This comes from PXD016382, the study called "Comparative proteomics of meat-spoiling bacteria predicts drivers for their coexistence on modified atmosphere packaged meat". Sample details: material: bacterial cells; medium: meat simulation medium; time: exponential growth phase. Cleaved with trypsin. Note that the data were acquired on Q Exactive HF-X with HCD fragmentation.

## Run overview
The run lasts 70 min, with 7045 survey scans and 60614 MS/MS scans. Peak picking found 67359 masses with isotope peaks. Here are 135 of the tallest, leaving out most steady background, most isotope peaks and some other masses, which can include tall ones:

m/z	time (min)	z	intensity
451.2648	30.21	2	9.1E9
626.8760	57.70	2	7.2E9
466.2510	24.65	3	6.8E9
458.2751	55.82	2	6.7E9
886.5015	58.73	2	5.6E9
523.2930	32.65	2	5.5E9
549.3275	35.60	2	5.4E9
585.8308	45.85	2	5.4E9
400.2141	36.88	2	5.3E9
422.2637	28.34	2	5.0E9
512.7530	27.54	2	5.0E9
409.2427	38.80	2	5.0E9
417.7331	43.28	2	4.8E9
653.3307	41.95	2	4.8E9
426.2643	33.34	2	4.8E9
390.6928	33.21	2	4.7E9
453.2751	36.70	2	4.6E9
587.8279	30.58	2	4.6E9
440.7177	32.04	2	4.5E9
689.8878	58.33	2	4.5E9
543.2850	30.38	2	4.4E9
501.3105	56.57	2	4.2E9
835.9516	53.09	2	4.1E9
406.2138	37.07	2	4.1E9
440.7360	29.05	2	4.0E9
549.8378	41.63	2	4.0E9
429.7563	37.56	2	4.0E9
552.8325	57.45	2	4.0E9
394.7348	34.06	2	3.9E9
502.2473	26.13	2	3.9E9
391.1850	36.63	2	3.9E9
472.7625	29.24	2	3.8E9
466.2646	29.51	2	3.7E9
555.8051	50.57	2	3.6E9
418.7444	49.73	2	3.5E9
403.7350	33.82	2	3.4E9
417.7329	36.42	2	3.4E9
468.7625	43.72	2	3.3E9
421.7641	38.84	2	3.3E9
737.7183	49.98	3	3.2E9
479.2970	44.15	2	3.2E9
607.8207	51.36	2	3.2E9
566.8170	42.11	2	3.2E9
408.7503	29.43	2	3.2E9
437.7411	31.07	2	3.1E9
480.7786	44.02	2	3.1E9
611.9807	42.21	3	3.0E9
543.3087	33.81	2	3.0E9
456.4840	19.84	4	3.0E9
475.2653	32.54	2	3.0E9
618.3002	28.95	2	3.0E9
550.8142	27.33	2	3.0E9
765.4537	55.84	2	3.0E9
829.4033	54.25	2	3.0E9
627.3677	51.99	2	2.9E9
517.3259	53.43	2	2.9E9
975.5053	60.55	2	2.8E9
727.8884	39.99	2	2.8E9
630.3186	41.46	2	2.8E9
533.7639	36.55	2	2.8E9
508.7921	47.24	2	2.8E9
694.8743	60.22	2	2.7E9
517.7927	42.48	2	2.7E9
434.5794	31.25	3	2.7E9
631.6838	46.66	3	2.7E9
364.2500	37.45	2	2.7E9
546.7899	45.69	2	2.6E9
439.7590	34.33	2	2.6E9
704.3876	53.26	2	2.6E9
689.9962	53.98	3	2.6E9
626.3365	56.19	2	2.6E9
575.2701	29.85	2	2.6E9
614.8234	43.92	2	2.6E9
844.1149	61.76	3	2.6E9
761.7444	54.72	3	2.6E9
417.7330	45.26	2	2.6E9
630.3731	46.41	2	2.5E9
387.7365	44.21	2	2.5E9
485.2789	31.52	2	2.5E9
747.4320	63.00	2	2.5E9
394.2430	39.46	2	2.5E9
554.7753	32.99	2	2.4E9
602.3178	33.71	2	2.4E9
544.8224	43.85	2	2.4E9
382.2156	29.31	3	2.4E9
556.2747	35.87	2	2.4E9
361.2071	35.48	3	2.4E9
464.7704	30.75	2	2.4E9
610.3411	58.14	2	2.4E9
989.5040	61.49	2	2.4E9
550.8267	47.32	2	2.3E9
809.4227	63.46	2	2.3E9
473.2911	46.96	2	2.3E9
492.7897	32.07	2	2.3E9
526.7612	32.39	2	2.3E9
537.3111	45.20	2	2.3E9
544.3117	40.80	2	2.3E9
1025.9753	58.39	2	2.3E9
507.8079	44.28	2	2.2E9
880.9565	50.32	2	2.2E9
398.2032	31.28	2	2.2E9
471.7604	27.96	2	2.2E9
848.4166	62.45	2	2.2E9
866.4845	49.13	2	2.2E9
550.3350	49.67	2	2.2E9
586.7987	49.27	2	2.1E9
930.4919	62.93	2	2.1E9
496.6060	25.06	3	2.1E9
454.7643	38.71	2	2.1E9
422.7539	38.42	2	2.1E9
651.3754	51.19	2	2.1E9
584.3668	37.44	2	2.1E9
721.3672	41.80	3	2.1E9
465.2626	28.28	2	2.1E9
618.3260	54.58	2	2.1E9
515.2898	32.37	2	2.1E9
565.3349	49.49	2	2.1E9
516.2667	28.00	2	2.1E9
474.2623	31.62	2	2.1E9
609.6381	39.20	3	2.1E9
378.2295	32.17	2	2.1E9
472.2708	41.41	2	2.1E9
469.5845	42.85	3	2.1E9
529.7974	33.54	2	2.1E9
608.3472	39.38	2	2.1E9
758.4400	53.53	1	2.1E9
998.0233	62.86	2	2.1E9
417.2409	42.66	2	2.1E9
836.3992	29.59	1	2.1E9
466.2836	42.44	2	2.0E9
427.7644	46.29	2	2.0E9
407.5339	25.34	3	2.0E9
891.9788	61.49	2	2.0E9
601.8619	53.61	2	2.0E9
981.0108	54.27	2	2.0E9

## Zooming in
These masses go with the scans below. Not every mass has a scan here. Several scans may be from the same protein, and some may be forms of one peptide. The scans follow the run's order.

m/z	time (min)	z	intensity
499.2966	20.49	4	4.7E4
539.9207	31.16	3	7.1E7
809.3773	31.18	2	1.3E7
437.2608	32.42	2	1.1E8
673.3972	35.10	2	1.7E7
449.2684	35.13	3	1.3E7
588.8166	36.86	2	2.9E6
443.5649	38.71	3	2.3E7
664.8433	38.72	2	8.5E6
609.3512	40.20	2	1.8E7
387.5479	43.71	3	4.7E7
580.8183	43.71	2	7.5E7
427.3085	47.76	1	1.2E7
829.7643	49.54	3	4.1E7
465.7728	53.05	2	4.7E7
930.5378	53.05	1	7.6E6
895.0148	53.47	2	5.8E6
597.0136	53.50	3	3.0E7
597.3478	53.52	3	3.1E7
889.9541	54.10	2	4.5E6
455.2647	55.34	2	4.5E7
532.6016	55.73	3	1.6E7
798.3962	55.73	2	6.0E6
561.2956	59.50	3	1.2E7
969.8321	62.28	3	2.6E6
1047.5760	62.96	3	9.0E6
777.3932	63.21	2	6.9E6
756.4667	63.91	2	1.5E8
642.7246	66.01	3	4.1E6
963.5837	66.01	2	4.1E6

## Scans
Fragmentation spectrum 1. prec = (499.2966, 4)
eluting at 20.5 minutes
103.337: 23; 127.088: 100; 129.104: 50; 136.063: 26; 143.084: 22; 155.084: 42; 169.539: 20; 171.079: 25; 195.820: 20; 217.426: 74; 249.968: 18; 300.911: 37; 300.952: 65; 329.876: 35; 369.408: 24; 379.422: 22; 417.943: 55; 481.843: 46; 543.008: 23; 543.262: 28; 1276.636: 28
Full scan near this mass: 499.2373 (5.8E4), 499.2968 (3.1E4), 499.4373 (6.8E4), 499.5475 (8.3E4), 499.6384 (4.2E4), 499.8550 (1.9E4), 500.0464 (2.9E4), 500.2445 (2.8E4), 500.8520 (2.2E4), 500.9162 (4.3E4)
Assignments: -
What it could be: no reliable match

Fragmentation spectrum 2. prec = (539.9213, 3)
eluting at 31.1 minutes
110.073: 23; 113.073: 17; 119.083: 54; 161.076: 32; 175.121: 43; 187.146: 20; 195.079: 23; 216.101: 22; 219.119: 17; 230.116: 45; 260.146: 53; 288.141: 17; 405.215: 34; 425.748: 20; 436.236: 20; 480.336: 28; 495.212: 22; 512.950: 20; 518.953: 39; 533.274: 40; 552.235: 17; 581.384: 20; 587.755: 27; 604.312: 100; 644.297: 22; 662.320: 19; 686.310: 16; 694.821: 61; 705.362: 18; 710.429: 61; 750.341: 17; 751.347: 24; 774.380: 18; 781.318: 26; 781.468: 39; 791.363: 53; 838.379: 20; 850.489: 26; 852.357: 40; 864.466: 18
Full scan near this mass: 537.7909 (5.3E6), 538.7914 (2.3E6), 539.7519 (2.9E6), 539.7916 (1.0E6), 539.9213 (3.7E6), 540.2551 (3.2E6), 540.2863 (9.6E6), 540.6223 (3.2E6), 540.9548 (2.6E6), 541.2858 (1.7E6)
Assignments:
imm H	110.073
y1	175.121
b2	230.116
y3	436.236
y8²⁺	495.212
y9²⁺	552.235
y10²⁺	587.755
y11²⁺	644.297
y12-NH3²⁺	686.310
y12²⁺	694.821
y13-NH3²⁺	750.341
y6	781.318
y7	852.357
What it could be: {"TQTLANHADDDNFR": "99%"}
Probably mixed in: RPIITEASM(+15.99)AQTER [z=3] - y3 405.215, b4 480.336, y4 533.274, b5 581.384, y5 604.312, b6 710.429, y6 751.347, b7 781.468, y7 838.379

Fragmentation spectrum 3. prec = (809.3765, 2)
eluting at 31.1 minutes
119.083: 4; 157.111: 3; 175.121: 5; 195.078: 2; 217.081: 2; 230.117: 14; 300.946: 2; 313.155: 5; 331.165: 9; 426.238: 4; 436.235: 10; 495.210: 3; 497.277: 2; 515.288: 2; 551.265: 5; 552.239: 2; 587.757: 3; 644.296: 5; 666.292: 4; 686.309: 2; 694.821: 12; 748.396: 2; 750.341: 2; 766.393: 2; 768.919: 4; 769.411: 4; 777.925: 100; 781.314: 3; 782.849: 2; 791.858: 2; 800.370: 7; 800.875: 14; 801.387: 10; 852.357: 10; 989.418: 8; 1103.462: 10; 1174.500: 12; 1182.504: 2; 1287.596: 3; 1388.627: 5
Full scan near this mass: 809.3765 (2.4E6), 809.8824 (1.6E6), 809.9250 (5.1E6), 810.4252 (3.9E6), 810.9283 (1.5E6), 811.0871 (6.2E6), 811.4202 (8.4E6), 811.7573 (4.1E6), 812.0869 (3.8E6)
Same neutral mass as scan 2, at another charge and at about the same time. The peaks in common include scan 2's y3, y6, y7, y8²⁺, y9²⁺, y10²⁺, y11²⁺ and y12²⁺.
Assignments:
y1-H2O	157.111
y1	175.121
b2	230.117
b3-H2O	313.155
b3	331.165
b4-H2O	426.238
y3	436.235
y8²⁺	495.210
b5-H2O	497.277
b5	515.288
y4	551.265
y9²⁺	552.239
y10²⁺	587.757
y11²⁺	644.296
y5	666.292
y12-NH3²⁺	686.309
y12²⁺	694.821
y13-NH3²⁺	750.341
b7	766.393
y6	781.314
parent-H2O²⁺	800.370
y7	852.357
y8	989.418
y9	1103.462
y10	1174.500
y11	1287.596
y12	1388.627
What it could be: {"TQTLANHADDDNFR": "99%"}

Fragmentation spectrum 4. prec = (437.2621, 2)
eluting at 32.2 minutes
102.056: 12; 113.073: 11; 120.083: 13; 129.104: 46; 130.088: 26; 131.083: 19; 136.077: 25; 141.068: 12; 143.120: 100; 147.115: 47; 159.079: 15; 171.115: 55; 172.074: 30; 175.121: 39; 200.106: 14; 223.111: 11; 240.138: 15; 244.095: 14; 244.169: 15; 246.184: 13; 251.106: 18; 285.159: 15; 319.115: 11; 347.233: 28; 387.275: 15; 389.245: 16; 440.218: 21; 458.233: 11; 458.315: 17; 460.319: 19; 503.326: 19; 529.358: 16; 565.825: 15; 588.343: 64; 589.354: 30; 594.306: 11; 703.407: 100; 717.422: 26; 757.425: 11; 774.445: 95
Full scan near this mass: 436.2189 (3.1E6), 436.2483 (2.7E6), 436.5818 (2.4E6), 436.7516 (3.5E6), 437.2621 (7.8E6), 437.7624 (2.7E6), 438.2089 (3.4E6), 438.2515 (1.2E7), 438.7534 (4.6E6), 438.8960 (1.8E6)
Assignments:
imm E	102.056
y1-H2O	129.104
y1-NH3	130.088
a2	143.120
y1	147.115
b2	171.115
internal NE	244.095
y2	246.184
b3	285.159
y3	347.233
internal NELT	458.233
y4	460.319
y6	703.407
y7-NH3	757.425
y7	774.445
What it could be: {"VANELTVK": "99%"}

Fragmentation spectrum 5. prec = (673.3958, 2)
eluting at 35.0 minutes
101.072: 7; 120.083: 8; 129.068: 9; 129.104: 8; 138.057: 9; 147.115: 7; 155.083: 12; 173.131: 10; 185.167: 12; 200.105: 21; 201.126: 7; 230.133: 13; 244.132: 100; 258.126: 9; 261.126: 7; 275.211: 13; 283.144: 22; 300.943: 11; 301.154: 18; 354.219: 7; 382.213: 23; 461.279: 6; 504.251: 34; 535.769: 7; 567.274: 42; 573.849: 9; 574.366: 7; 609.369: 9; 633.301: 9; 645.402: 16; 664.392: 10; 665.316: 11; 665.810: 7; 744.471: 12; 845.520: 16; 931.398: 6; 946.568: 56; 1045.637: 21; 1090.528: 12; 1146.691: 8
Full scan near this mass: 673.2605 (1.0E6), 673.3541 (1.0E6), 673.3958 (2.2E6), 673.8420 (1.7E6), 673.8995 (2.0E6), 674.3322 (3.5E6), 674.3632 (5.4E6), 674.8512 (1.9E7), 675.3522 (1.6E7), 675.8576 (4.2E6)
Assignments:
a2	101.072
b2	129.068
y1-H2O	129.104
y1	147.115
internal TV-CO	173.131
b3	200.105
internal TV	201.126
internal DK	244.132
y2	275.211
b4-H2O	283.144
b4	301.154
b5-H2O	382.213
y4	461.279
y11²⁺	573.849
y5	574.366
y12²⁺	609.369
y6	645.402
parent-H2O²⁺	664.392
y7	744.471
y8	845.520
y9	946.568
y10	1045.637
y11	1146.691
What it could be: {"GAATVTTVALADKK": "99%"}

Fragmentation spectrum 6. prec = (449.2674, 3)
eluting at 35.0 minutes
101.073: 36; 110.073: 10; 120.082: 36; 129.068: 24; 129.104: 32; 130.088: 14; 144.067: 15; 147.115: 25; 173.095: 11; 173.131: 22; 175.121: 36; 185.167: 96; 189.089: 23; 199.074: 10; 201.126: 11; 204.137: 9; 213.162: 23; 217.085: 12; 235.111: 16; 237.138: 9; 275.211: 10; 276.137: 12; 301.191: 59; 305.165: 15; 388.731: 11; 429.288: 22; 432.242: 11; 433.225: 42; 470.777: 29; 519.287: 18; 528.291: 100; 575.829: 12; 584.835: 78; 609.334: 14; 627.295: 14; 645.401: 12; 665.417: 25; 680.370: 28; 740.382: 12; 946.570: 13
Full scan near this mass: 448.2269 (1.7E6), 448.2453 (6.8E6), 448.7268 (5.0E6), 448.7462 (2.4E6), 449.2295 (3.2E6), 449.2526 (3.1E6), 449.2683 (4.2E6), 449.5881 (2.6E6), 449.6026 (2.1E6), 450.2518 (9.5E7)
Same neutral mass as scan 5, at another charge and at about the same time. Recurring here: that scan's b2, y1, y2, y6 and y9.
Assignments:
a2	101.073
b2	129.068
y1-H2O	129.104
y1-NH3	130.088
y1	147.115
y2	275.211
y6	645.401
y9	946.570
What it could be: {"GAATVTTVALADKK": "90%"}

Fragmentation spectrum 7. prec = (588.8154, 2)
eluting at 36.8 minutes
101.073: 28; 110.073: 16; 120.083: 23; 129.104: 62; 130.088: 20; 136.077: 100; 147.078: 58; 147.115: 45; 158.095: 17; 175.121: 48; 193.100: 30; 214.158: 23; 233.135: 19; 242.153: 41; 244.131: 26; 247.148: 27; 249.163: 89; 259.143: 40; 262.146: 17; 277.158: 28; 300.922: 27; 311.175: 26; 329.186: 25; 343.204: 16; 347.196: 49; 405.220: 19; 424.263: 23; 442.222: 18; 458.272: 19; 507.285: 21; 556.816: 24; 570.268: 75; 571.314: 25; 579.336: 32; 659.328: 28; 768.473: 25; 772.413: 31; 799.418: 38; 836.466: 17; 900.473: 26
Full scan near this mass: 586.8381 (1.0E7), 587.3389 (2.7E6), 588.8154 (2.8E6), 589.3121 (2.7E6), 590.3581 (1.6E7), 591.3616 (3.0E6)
Assignments:
imm Q	101.073
imm H	110.073
y1-H2O	129.104
y1-NH3	130.088
imm Y	136.077
y1	147.115
y2-H2O	244.131
a2	249.163
b2-H2O	259.143
y2	262.146
b2	277.158
b3	405.220
y7-NH3²⁺	442.222
y8²⁺	507.285
parent-CH4SO²⁺	556.816
y5	659.328
y6	772.413
y7	900.473
What it could be: {"YLQLHM(+15.99)IDK": "99%"}

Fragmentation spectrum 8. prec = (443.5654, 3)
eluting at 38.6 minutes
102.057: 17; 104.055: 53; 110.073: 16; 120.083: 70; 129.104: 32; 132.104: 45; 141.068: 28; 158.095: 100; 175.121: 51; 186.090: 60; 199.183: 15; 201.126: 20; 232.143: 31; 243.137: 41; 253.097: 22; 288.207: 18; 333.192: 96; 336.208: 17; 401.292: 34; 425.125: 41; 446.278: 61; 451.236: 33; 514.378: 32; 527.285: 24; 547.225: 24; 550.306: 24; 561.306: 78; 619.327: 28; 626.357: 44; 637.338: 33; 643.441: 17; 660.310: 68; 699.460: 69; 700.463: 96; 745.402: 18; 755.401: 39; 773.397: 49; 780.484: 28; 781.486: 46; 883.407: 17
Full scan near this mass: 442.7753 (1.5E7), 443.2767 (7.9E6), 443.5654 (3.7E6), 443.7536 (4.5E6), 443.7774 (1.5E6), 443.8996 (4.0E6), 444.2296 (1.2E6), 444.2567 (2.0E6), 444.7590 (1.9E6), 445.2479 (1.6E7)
Assignments:
imm M	104.055
imm H	110.073
y1-NH3	158.095
y1	175.121
y2	232.143
y3	333.192
b3	336.208
y4	446.278
b4	451.236
b5	550.306
y5	561.306
b6-H2O	619.327
b6	637.338
b8	883.407
What it could be: {"VVHDVSMDLTGR": "99%"}

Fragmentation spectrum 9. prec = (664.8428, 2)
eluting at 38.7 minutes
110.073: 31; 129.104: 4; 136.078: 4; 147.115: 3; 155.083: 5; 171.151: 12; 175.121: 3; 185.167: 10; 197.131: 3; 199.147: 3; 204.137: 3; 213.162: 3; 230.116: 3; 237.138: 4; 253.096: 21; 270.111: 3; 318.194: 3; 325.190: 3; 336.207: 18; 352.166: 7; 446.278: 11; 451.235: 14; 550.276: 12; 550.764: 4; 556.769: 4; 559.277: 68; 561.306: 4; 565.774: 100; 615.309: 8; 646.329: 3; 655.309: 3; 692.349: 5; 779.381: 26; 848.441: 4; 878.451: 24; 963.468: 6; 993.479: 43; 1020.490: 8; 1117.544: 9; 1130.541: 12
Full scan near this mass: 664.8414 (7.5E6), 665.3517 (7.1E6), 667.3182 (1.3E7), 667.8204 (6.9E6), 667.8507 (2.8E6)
Same neutral mass as scan 8, in a different charge state and at about the same time. Shared peaks include that scan's b3, b4, y1, y4 and y5.
Assignments:
imm H	110.073
a2	171.151
y1	175.121
b2	199.147
internal VH	237.138
internal HD	253.096
b3-H2O	318.194
b3	336.207
internal VHD	352.166
y4	446.278
b4	451.235
y10-H2O²⁺	556.769
y5	561.306
y10²⁺	565.774
y11²⁺	615.309
y6	692.349
y7	779.381
y8	878.451
y9	993.479
y10	1130.541
What it could be: {"VVHDVSMDLTGR": "99%"}

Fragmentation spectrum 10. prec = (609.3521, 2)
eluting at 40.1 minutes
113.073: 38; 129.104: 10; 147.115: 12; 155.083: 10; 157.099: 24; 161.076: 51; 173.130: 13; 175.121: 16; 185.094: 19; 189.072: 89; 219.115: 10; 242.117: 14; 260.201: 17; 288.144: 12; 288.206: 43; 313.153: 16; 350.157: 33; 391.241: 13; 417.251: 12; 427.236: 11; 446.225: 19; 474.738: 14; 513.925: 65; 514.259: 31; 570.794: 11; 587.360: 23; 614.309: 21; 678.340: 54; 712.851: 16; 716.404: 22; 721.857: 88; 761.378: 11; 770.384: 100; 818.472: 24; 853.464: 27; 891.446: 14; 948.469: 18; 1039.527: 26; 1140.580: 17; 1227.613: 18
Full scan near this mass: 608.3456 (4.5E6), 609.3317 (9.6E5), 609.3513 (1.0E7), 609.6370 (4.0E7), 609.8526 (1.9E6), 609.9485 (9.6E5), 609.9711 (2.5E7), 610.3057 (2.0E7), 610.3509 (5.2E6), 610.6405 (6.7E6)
Assignments:
y1	147.115
y8	818.472
What it could be: {"GAATVTTVALADK": "60%"}

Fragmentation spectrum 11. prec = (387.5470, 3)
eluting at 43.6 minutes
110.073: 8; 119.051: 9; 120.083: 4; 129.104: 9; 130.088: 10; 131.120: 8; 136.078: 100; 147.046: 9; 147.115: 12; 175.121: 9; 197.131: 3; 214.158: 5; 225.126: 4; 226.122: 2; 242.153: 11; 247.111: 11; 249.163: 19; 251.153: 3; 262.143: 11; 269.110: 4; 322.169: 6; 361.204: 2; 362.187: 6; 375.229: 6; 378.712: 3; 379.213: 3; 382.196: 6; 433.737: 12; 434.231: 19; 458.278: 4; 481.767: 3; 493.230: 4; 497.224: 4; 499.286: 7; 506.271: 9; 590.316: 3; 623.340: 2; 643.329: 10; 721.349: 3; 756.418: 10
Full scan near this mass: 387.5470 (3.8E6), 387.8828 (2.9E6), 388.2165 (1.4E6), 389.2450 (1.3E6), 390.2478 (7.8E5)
Relative to scan 7, the neutral mass is about 16.00 Da lighter. Recurring here: that scan's y1 and y2. Shifted by that mass, divided by the ion's charge: scan 7's y5 to 643.329, y6 to 756.418, y8²⁺ to 499.286.
Assignments:
imm H	110.073
y1-H2O	129.104
y1-NH3	130.088
imm Y	136.078
y1	147.115
internal LQ-CO	214.158
internal LQ	242.153
a2	249.163
internal LH	251.153
y2	262.143
internal HM	269.110
y5²⁺	322.169
y3	375.229
y6²⁺	378.712
internal QLH	379.213
internal LHM	382.196
y7-H2O²⁺	433.737
y7-NH3²⁺	434.231
internal HMID	497.224
y8²⁺	499.286
y4	506.271
y5	643.329
y6	756.418
What it could be: {"YLQLHMIDK": "99%"}

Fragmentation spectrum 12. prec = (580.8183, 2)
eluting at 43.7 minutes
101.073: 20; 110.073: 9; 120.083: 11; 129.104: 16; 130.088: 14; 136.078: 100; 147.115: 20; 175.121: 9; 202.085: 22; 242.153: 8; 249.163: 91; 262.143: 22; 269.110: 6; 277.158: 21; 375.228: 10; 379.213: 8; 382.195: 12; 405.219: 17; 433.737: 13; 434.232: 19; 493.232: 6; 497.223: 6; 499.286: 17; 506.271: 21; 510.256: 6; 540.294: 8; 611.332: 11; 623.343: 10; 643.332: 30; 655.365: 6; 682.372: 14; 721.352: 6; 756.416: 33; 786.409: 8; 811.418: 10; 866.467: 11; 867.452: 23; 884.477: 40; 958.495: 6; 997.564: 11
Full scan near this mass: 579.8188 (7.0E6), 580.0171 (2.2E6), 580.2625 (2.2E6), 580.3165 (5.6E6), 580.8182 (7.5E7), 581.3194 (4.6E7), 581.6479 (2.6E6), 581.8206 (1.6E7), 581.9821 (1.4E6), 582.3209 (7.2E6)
Same neutral mass as scan 11, at another charge and at about the same time. Recurring here: that scan's y1, y2, y3, y4, y5, y6 and y8²⁺.
Assignments:
imm Q	101.073
imm H	110.073
y1-H2O	129.104
y1-NH3	130.088
imm Y	136.078
y1	147.115
internal LQ	242.153
a2	249.163
y2	262.143
internal HM	269.110
b2	277.158
y3	375.228
internal QLH	379.213
internal LHM	382.195
b3	405.219
y7-H2O²⁺	433.737
y7-NH3²⁺	434.232
internal HMID	497.223
y8²⁺	499.286
y4	506.271
internal QLHM	510.256
y5	643.332
b5	655.365
y6	756.416
b6	786.409
y7-H2O	866.467
y7-NH3	867.452
y7	884.477
y8	997.564
What it could be: {"YLQLHMIDK": "99%"}

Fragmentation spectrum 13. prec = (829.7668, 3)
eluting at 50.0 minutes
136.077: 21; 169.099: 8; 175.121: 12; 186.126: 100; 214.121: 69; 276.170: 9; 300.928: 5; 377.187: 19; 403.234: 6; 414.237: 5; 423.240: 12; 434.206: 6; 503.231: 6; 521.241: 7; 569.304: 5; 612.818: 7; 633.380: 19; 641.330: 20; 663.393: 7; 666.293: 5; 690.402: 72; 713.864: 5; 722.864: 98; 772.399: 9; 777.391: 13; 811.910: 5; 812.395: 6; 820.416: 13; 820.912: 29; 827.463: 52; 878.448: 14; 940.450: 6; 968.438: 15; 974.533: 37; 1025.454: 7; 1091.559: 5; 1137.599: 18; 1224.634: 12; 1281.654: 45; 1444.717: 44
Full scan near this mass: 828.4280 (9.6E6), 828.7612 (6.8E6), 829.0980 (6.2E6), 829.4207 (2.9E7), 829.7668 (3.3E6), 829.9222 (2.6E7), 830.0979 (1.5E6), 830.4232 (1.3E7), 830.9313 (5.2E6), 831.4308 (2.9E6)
Assignments: -
What it could be: unknown

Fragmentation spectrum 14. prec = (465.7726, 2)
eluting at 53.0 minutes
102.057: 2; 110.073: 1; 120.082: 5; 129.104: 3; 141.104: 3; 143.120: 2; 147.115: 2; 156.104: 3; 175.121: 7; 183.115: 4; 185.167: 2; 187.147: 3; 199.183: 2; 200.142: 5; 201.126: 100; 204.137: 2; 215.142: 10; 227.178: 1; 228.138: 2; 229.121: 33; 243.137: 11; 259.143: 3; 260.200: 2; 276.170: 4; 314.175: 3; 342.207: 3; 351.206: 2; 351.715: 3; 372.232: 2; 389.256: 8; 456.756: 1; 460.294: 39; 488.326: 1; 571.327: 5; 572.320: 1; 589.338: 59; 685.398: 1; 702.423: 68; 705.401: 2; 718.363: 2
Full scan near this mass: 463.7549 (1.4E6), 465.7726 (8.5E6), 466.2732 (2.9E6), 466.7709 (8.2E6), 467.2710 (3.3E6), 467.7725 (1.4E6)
Assignments:
imm E	102.057
y1	175.121
internal LT-CO	187.147
internal II-CO	199.183
a2	201.126
internal LT	215.142
internal II	227.178
b2	229.121
internal IE	243.137
y2-NH3	259.143
y2	276.170
internal IEA	314.175
b3	342.207
y6²⁺	351.715
y3-NH3	372.232
y3	389.256
y4	460.294
y5-H2O	571.327
y5	589.338
y6-NH3	685.398
y6	702.423
What it could be: {"DIIEALTR": "99%"}

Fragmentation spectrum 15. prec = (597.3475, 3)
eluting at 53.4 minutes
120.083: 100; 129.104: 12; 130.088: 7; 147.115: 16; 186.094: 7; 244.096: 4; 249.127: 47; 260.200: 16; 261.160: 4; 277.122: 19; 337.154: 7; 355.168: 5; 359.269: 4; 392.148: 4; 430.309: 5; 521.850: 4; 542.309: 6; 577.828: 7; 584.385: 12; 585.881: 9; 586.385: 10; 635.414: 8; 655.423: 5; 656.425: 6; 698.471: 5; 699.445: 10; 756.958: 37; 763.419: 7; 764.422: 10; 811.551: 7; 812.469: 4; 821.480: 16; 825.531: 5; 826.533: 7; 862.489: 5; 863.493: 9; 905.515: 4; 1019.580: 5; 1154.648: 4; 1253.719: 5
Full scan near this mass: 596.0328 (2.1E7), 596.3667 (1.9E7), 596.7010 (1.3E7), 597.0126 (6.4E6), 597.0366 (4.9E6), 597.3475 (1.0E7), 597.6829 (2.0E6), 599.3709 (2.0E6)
Assignments:
imm F	120.083
y1-H2O	129.104
y1-NH3	130.088
y1	147.115
internal DQ	244.096
a2	249.127
y2	260.200
b2	277.122
y3	359.269
b3	392.148
y4	430.309
y9²⁺	521.850
y10²⁺	585.881
y10²⁺ iso1	586.385
y11²⁺	635.414
y12²⁺	699.445
y13²⁺	756.958
y14-H2O²⁺	812.469
y14²⁺	821.480
What it could be: {"FEDQVQRPVFIAVLK via the M+1 peak": "99%"}

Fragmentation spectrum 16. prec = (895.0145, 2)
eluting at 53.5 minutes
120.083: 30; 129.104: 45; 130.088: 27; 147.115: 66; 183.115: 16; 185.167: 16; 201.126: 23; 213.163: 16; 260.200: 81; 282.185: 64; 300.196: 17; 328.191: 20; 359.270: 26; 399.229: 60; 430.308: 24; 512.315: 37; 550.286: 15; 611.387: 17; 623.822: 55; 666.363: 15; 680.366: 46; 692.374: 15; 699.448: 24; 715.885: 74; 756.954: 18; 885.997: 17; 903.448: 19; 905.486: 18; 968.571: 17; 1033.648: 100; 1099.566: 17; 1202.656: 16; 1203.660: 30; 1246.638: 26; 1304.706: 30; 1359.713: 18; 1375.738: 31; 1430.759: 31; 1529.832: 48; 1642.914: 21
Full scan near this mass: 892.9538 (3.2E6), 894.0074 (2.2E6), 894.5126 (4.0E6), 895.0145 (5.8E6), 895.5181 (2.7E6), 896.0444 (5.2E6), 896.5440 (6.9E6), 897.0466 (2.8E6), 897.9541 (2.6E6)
Assignments:
imm F	120.083
y1-H2O	129.104
y1-NH3	130.088
y1	147.115
internal VL-CO	185.167
internal VL	213.163
y2	260.200
y3	359.270
y4	430.308
b9²⁺	550.286
b10²⁺	623.822
b11²⁺	680.366
y12²⁺	699.448
b12²⁺	715.885
y13²⁺	756.954
b7	903.448
b9	1099.566
b10	1246.638
b11	1359.713
b12	1430.759
b13	1529.832
b14	1642.914
What it could be: {"FEDQVQRPVFIAVLK": "99%"}

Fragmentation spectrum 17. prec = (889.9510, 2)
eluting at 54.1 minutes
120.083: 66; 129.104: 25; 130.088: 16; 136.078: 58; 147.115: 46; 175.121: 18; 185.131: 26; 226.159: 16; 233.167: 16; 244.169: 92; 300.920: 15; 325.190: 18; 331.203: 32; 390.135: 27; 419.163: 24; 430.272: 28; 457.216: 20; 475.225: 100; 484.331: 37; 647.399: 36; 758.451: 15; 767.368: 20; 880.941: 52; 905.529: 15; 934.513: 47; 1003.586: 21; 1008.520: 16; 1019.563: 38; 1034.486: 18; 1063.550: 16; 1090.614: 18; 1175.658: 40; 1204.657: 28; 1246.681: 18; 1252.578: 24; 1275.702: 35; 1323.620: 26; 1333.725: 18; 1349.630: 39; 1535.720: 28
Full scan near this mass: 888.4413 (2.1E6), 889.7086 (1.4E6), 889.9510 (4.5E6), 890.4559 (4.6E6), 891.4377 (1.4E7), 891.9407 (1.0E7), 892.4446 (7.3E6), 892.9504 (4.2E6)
Assignments:
imm F	120.083
y1-H2O	129.104
y1-NH3	130.088
y1	147.115
b2	185.131
b4-H2O	325.190
y6	767.368
parent-H2O²⁺	880.941
y8	1008.520
y10	1252.578
y11	1323.620
What it could be: {"LAASLADELQFDETQK": "90%"}

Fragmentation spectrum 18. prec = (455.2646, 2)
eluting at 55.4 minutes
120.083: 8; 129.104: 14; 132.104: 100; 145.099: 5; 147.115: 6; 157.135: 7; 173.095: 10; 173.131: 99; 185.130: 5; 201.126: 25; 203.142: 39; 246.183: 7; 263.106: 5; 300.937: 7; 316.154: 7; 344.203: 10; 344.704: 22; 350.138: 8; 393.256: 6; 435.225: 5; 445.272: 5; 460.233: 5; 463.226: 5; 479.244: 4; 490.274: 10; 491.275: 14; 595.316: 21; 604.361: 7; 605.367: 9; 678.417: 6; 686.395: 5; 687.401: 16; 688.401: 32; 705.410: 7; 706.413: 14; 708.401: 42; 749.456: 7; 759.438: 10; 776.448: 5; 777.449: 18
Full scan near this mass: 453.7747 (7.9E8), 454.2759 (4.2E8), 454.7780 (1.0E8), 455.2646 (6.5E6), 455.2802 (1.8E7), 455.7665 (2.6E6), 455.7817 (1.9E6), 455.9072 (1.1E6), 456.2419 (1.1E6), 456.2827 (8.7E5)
Assignments:
imm F	120.083
y1-H2O	129.104
y1	147.115
a2	173.131
b2	201.126
y2	246.183
internal LSD	316.154
internal SDF	350.138
y3	393.256
internal LSDF	463.226
y4-H2O	490.274
y5	595.316
y6	708.401
What it could be: {"SLLSDFVK via the M+1 peak": "99%"}

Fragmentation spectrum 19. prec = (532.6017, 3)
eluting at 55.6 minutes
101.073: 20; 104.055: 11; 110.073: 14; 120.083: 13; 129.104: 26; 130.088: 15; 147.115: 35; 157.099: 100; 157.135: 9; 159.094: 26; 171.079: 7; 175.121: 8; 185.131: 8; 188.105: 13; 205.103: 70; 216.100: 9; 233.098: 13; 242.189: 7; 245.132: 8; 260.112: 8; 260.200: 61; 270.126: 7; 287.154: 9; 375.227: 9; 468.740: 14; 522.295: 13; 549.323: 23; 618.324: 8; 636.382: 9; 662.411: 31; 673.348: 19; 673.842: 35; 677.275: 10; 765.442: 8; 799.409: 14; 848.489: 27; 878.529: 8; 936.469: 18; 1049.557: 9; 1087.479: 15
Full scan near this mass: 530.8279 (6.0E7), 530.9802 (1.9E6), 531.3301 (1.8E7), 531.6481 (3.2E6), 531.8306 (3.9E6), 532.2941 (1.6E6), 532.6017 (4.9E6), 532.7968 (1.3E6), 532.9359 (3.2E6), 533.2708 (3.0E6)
Assignments:
imm Q	101.073
imm M	104.055
imm H	110.073
imm F	120.083
y1-H2O	129.104
y1-NH3	130.088
y1	147.115
imm W	159.094
a2	205.103
b2	233.098
y2-H2O	242.189
y2	260.200
y3	375.227
y7²⁺	468.740
y4	522.295
y9²⁺	618.324
y10-H2O²⁺	673.348
y10-NH3²⁺	673.842
y6	799.409
y7	936.469
y8	1049.557
What it could be: {"TMQWLHNYFDLK": "99%"}

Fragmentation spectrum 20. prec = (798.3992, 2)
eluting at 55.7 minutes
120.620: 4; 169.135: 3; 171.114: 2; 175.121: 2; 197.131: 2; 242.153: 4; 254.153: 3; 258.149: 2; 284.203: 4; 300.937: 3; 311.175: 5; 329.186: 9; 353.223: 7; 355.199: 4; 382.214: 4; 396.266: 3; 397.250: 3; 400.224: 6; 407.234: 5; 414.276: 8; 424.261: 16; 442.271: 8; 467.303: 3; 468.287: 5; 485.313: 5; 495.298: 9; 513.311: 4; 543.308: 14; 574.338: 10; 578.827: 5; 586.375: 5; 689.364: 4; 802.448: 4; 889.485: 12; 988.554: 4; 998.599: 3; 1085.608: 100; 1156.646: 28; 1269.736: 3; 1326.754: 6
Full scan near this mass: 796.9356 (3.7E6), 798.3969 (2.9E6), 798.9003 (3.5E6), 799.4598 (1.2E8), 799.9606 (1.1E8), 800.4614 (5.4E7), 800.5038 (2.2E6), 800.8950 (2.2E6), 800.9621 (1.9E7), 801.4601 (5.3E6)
Assignments: -
What it could be: {"TMQWLHNYFDLK": "60%"}

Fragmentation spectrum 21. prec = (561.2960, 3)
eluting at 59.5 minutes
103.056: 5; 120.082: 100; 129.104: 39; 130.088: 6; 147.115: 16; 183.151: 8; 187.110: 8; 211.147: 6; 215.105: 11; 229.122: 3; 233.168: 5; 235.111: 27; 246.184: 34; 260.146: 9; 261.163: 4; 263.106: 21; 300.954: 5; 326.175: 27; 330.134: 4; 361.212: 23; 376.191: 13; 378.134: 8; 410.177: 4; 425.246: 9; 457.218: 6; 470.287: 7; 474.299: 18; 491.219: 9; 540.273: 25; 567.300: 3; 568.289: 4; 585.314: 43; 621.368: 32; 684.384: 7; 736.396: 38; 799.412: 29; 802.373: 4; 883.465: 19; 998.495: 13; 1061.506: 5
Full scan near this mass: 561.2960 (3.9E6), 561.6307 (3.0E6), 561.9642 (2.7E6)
Assignments:
imm F	120.082
y1-H2O	129.104
y1-NH3	130.088
y1	147.115
internal PL-CO	183.151
internal DV-CO	187.110
internal PL	211.147
internal DV	215.105
internal LD	229.122
internal FI-CO	233.168
internal DF-CO	235.111
y2	246.184
b2	260.146
internal FI	261.163
internal DF	263.106
internal PLD	326.175
internal DVD	330.134
y3	361.212
internal DFI	376.191
internal DFD	378.134
internal FDF	410.177
internal PLDV	425.246
internal MPLD	457.218
b4	470.287
y4	474.299
internal DFID	491.219
internal PLDVD	540.273
b5-H2O	567.300
b5-NH3	568.289
b5	585.314
y5	621.368
b6	684.384
y6	736.396
b7	799.412
y7	883.465
y8	998.495
b9	1061.506
What it could be: {"KMPLDVDFDFIDVK": "99%"}

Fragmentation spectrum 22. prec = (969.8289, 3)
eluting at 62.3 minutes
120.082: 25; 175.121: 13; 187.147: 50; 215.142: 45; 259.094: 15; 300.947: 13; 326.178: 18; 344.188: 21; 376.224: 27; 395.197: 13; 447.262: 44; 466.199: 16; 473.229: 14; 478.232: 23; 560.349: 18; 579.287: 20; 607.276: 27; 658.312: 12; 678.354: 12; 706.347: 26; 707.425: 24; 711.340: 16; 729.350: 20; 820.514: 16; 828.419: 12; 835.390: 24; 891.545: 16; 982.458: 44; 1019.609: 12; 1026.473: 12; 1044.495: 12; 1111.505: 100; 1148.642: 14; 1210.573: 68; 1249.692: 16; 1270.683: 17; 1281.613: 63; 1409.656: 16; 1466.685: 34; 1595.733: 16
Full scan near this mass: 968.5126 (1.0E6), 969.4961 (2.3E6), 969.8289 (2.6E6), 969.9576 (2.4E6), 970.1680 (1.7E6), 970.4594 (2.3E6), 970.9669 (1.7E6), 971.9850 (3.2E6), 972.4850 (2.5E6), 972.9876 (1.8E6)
Assignments:
imm F	120.082
y3	376.224
y4	447.262
b5-NH3	466.199
y5	560.349
b6-NH3	579.287
b7-NH3	678.354
y6	707.425
y7	820.514
y8	891.545
y9	1019.609
b10	1026.473
y10	1148.642
y11	1249.692
What it could be: {"QPAEGLVDESLFEN(+0.98)QTEQALFIATQK": "45%", "QPAEGLVDESLFENQTEQALFIATQK via the M+1 peak": "25%", "QPAEGLVDESLFENQ(+0.98)TEQALFIATQK": "10%"}
The 1 Da shift has two readings: isotope or deamidation.

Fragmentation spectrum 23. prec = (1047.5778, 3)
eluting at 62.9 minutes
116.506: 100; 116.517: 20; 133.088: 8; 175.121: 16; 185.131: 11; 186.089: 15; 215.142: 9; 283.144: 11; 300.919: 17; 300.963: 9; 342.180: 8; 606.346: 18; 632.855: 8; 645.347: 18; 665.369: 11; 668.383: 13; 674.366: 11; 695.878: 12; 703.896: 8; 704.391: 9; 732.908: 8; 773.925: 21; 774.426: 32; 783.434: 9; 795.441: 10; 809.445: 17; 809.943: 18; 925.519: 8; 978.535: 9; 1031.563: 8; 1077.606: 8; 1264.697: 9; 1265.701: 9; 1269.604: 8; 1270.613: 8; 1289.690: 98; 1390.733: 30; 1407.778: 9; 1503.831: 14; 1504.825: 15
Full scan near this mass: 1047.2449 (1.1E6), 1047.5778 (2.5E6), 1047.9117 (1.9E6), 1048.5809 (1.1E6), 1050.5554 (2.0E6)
Assignments:
y1	175.121
b2	185.131
internal LT	215.142
b12²⁺	632.855
y11²⁺	645.347
y5	665.369
b13²⁺	668.383
y12²⁺	695.878
b14²⁺	703.896
b16-H2O²⁺	773.925
b16-NH3²⁺	774.426
b17-H2O²⁺	809.445
b17-NH3²⁺	809.943
b19²⁺	925.519
y8	978.535
b21²⁺	1031.563
y9	1077.606
b12	1264.697
b12 iso1	1265.701
y11	1289.690
y12	1390.733
y13	1503.831
y29-NH3²⁺	1504.825
What it could be: {"LALDGDVRPDIVAAGTALTPDVDVVYIVDR via the M+2 peak": "90%"}

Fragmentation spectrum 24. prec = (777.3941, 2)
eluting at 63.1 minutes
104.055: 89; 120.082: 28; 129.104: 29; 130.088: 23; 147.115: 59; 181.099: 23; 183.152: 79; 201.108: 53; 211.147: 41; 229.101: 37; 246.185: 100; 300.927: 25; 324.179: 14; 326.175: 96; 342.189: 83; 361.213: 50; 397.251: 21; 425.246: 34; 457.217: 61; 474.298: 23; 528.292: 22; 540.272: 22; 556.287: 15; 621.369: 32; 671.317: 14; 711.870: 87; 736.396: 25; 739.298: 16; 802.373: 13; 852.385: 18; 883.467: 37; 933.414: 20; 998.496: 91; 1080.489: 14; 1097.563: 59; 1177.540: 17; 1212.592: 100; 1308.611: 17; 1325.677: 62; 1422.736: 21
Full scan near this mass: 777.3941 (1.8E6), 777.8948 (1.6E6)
Compared with scan 21, the neutral mass is about 128.09 Da lighter. Recurring here: that scan's y1, y2, y3, y4, y5, y6, y7 and y8. Moved by the same mass: that scan's b4 to 342.189 (b3 here), b5 to 457.217 (b4 here), b6 to 556.287 (b5 here), b7 to 671.317 (b6 here), b9 to 933.414 (b8 here).
Assignments:
imm M	104.055
imm F	120.082
y1-H2O	129.104
y1-NH3	130.088
y1	147.115
internal PL-CO	183.152
a2	201.108
internal PL	211.147
b2	229.101
y2	246.185
b3-H2O	324.179
internal PLD	326.175
b3	342.189
y3	361.213
internal PLDV	425.246
b4	457.217
y4	474.298
a5	528.292
internal PLDVD	540.272
b5	556.287
y5	621.369
b6	671.317
y12²⁺	711.870
y6	736.396
y7	883.467
b8	933.414
y8	998.496
b9	1080.489
y9	1097.563
y10	1212.592
y11	1325.677
y12	1422.736
What it could be: {"MPLDVDFDFIDVK": "99%"}

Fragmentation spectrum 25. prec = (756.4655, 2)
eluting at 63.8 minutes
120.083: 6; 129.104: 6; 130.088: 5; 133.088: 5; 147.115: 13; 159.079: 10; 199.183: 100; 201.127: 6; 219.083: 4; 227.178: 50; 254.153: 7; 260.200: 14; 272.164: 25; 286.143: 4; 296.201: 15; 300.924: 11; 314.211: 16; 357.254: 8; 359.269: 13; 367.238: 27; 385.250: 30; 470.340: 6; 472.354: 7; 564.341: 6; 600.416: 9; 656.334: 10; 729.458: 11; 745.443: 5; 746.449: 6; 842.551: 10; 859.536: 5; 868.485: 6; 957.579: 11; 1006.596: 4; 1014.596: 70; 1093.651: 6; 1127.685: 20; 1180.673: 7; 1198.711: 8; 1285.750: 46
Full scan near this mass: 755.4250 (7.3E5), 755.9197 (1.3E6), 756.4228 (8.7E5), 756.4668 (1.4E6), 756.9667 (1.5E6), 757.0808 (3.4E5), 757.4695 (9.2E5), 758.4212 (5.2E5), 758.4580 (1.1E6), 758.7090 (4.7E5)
Assignments:
y1-H2O	129.104
y1-NH3	130.088
y1	147.115
internal SA	159.079
a2	199.183
internal IS	201.127
b2	227.178
internal ISA-H2O	254.153
y2	260.200
internal ISA	272.164
internal LGD	286.143
b3-H2O	296.201
b3	314.211
a4	357.254
y3	359.269
b4-H2O	367.238
b4	385.250
y4	472.354
y10²⁺	564.341
y5	600.416
y6	729.458
y7	842.551
y8	957.579
y9	1014.596
y10	1127.685
y11	1198.711
y12	1285.750
What it could be: {"LISALGDLEQIVIK": "99%"}

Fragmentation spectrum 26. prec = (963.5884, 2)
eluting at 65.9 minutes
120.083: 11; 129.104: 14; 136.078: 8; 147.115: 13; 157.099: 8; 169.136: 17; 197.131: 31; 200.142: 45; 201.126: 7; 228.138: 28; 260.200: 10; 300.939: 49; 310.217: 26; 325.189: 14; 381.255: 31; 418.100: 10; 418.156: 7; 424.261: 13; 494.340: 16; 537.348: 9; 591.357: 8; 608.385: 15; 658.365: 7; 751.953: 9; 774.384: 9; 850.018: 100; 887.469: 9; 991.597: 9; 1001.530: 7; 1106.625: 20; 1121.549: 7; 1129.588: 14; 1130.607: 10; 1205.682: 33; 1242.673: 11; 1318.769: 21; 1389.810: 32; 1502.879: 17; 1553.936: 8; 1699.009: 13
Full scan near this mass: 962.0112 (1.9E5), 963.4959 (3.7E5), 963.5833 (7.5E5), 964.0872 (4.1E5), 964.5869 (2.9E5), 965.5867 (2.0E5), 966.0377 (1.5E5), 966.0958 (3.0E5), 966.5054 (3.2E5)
Assignments:
imm F	120.083
y1-H2O	129.104
y1	147.115
internal PV-CO	169.136
internal PV	197.131
a2	200.142
b2	228.138
y2	260.200
internal LPV	310.217
b3	325.189
internal PVIA	381.255
b4	424.261
internal PVIAI	494.340
b5	537.348
b6-NH3	591.357
b6	608.385
y13²⁺	751.953
y15²⁺	850.018
y8	991.597
y9	1106.625
y10	1205.682
y11	1318.769
y12	1389.810
y13	1502.879
y15	1699.009
What it could be: {"NLPVIAIVDFDKLDLIK": "90%"}

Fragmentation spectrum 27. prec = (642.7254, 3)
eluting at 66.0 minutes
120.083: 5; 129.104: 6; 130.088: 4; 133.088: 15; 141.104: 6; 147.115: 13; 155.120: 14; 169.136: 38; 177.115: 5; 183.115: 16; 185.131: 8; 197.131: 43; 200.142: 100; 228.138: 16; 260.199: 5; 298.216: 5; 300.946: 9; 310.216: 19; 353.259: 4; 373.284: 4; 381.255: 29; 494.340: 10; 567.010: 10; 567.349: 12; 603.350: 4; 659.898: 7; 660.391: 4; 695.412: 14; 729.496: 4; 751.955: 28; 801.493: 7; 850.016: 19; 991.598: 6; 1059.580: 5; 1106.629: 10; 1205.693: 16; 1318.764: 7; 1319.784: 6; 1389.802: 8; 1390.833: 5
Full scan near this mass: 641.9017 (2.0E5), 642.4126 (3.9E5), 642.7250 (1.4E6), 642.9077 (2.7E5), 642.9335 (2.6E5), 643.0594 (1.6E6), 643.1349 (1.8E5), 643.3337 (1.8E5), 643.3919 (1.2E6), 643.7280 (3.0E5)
Same neutral mass as scan 26, at another charge and at about the same time. Recurring here: that scan's y2, y8, y9, y10, y11, y12, y13²⁺ and y15²⁺.
Assignments:
imm F	120.083
y1-H2O	129.104
y1-NH3	130.088
y1	147.115
internal PV-CO	169.136
internal IA	185.131
internal PV	197.131
a2	200.142
b2	228.138
y2	260.199
internal IAI	298.216
internal LPV	310.216
y3	373.284
internal PVIA	381.255
internal PVIAI	494.340
y15³⁺	567.010
y15³⁺ iso1	567.349
y10²⁺	603.350
y11²⁺	659.898
y12²⁺	695.412
y6	729.496
y13²⁺	751.955
y14²⁺	801.493
y15²⁺	850.016
y8	991.598
y9	1106.629
y10	1205.693
y11	1318.764
y12	1389.802
What it could be: {"NLPVIAIVDFDKLDLIK": "99%"}

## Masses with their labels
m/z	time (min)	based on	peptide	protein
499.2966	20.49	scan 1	unassigned	-
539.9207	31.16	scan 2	TQTLANHADDDNFR	glyS
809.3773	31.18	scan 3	TQTLANHADDDNFR	glyS
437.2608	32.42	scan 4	VANELTVK	Hypoxanthine phosphoribosyltransferase (A0ABP2B2A4)
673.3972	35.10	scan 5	GAATVTTVALADKK	Hypoxanthine phosphoribosyltransferase (A0ABP2B2A4)
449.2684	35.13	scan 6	GAATVTTVALADKK	Hypoxanthine phosphoribosyltransferase (A0ABP2B2A4)
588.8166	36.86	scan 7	YLQLHM(+15.99)IDK	glyS
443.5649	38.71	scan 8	VVHDVSMDLTGR	Hypoxanthine phosphoribosyltransferase (A0ABP2B2A4)
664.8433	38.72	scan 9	VVHDVSMDLTGR	Hypoxanthine phosphoribosyltransferase (A0ABP2B2A4)
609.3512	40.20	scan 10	GAATVTTVALADK (uncertain)	Hypoxanthine phosphoribosyltransferase (A0ABP2B2A4), if the peptide is right
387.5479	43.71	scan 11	YLQLHMIDK	glyS
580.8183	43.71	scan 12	YLQLHMIDK	glyS
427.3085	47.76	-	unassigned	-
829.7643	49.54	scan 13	unassigned	-
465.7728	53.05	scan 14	DIIEALTR	glyS
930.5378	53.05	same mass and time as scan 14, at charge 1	DIIEALTR	glyS
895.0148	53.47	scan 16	FEDQVQRPVFIAVLK	Hypoxanthine phosphoribosyltransferase (A0ABP2B2A4)
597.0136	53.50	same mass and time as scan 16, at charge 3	FEDQVQRPVFIAVLK	Hypoxanthine phosphoribosyltransferase (A0ABP2B2A4)
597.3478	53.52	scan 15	FEDQVQRPVFIAVLK via the M+1 peak	Hypoxanthine phosphoribosyltransferase (A0ABP2B2A4)
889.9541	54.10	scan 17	LAASLADELQFDETQK	glyS
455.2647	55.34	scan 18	SLLSDFVK via the M+1 peak	glyS
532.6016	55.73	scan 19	TMQWLHNYFDLK	Hypoxanthine phosphoribosyltransferase (A0ABP2B2A4)
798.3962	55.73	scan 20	TMQWLHNYFDLK (uncertain)	Hypoxanthine phosphoribosyltransferase (A0ABP2B2A4), if the peptide is right
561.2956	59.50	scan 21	KMPLDVDFDFIDVK	Hypoxanthine phosphoribosyltransferase (A0ABP2B2A4)
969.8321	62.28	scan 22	QPAEGLVDESLFEN(+0.98)QTEQALFIATQK (uncertain)	glyS
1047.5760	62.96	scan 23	LALDGDVRPDIVAAGTALTPDVDVVYIVDR via the M+2 peak	glyS
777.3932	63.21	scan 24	MPLDVDFDFIDVK	Hypoxanthine phosphoribosyltransferase (A0ABP2B2A4)
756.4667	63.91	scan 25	LISALGDLEQIVIK	glyS
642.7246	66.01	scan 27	NLPVIAIVDFDKLDLIK	Hypoxanthine phosphoribosyltransferase (A0ABP2B2A4)
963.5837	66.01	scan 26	NLPVIAIVDFDKLDLIK	Hypoxanthine phosphoribosyltransferase (A0ABP2B2A4)

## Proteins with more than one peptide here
- Scans 2, 3, 7, 11, 12, 14, 17, 18, 22, 23 and 25: 8 peptides of Glycine--tRNA ligase beta subunit (glyS, A0ABM9UZX7). These scans cover residues 369-384, 503-510, 535-586, 594-619 and 665-687 of its 687 residues.
- Scans 4, 5, 6, 8, 9, 15, 16, 19, 21, 24, 26 and 27: 8 peptides of Hypoxanthine phosphoribosyltransferase (C122C_1818, A0ABP2B2A4). These scans cover residues 27-49, 61-74, 87-98, 112-137 and 171-187 of its 187 residues. Scans 10 and 20 may belong here too.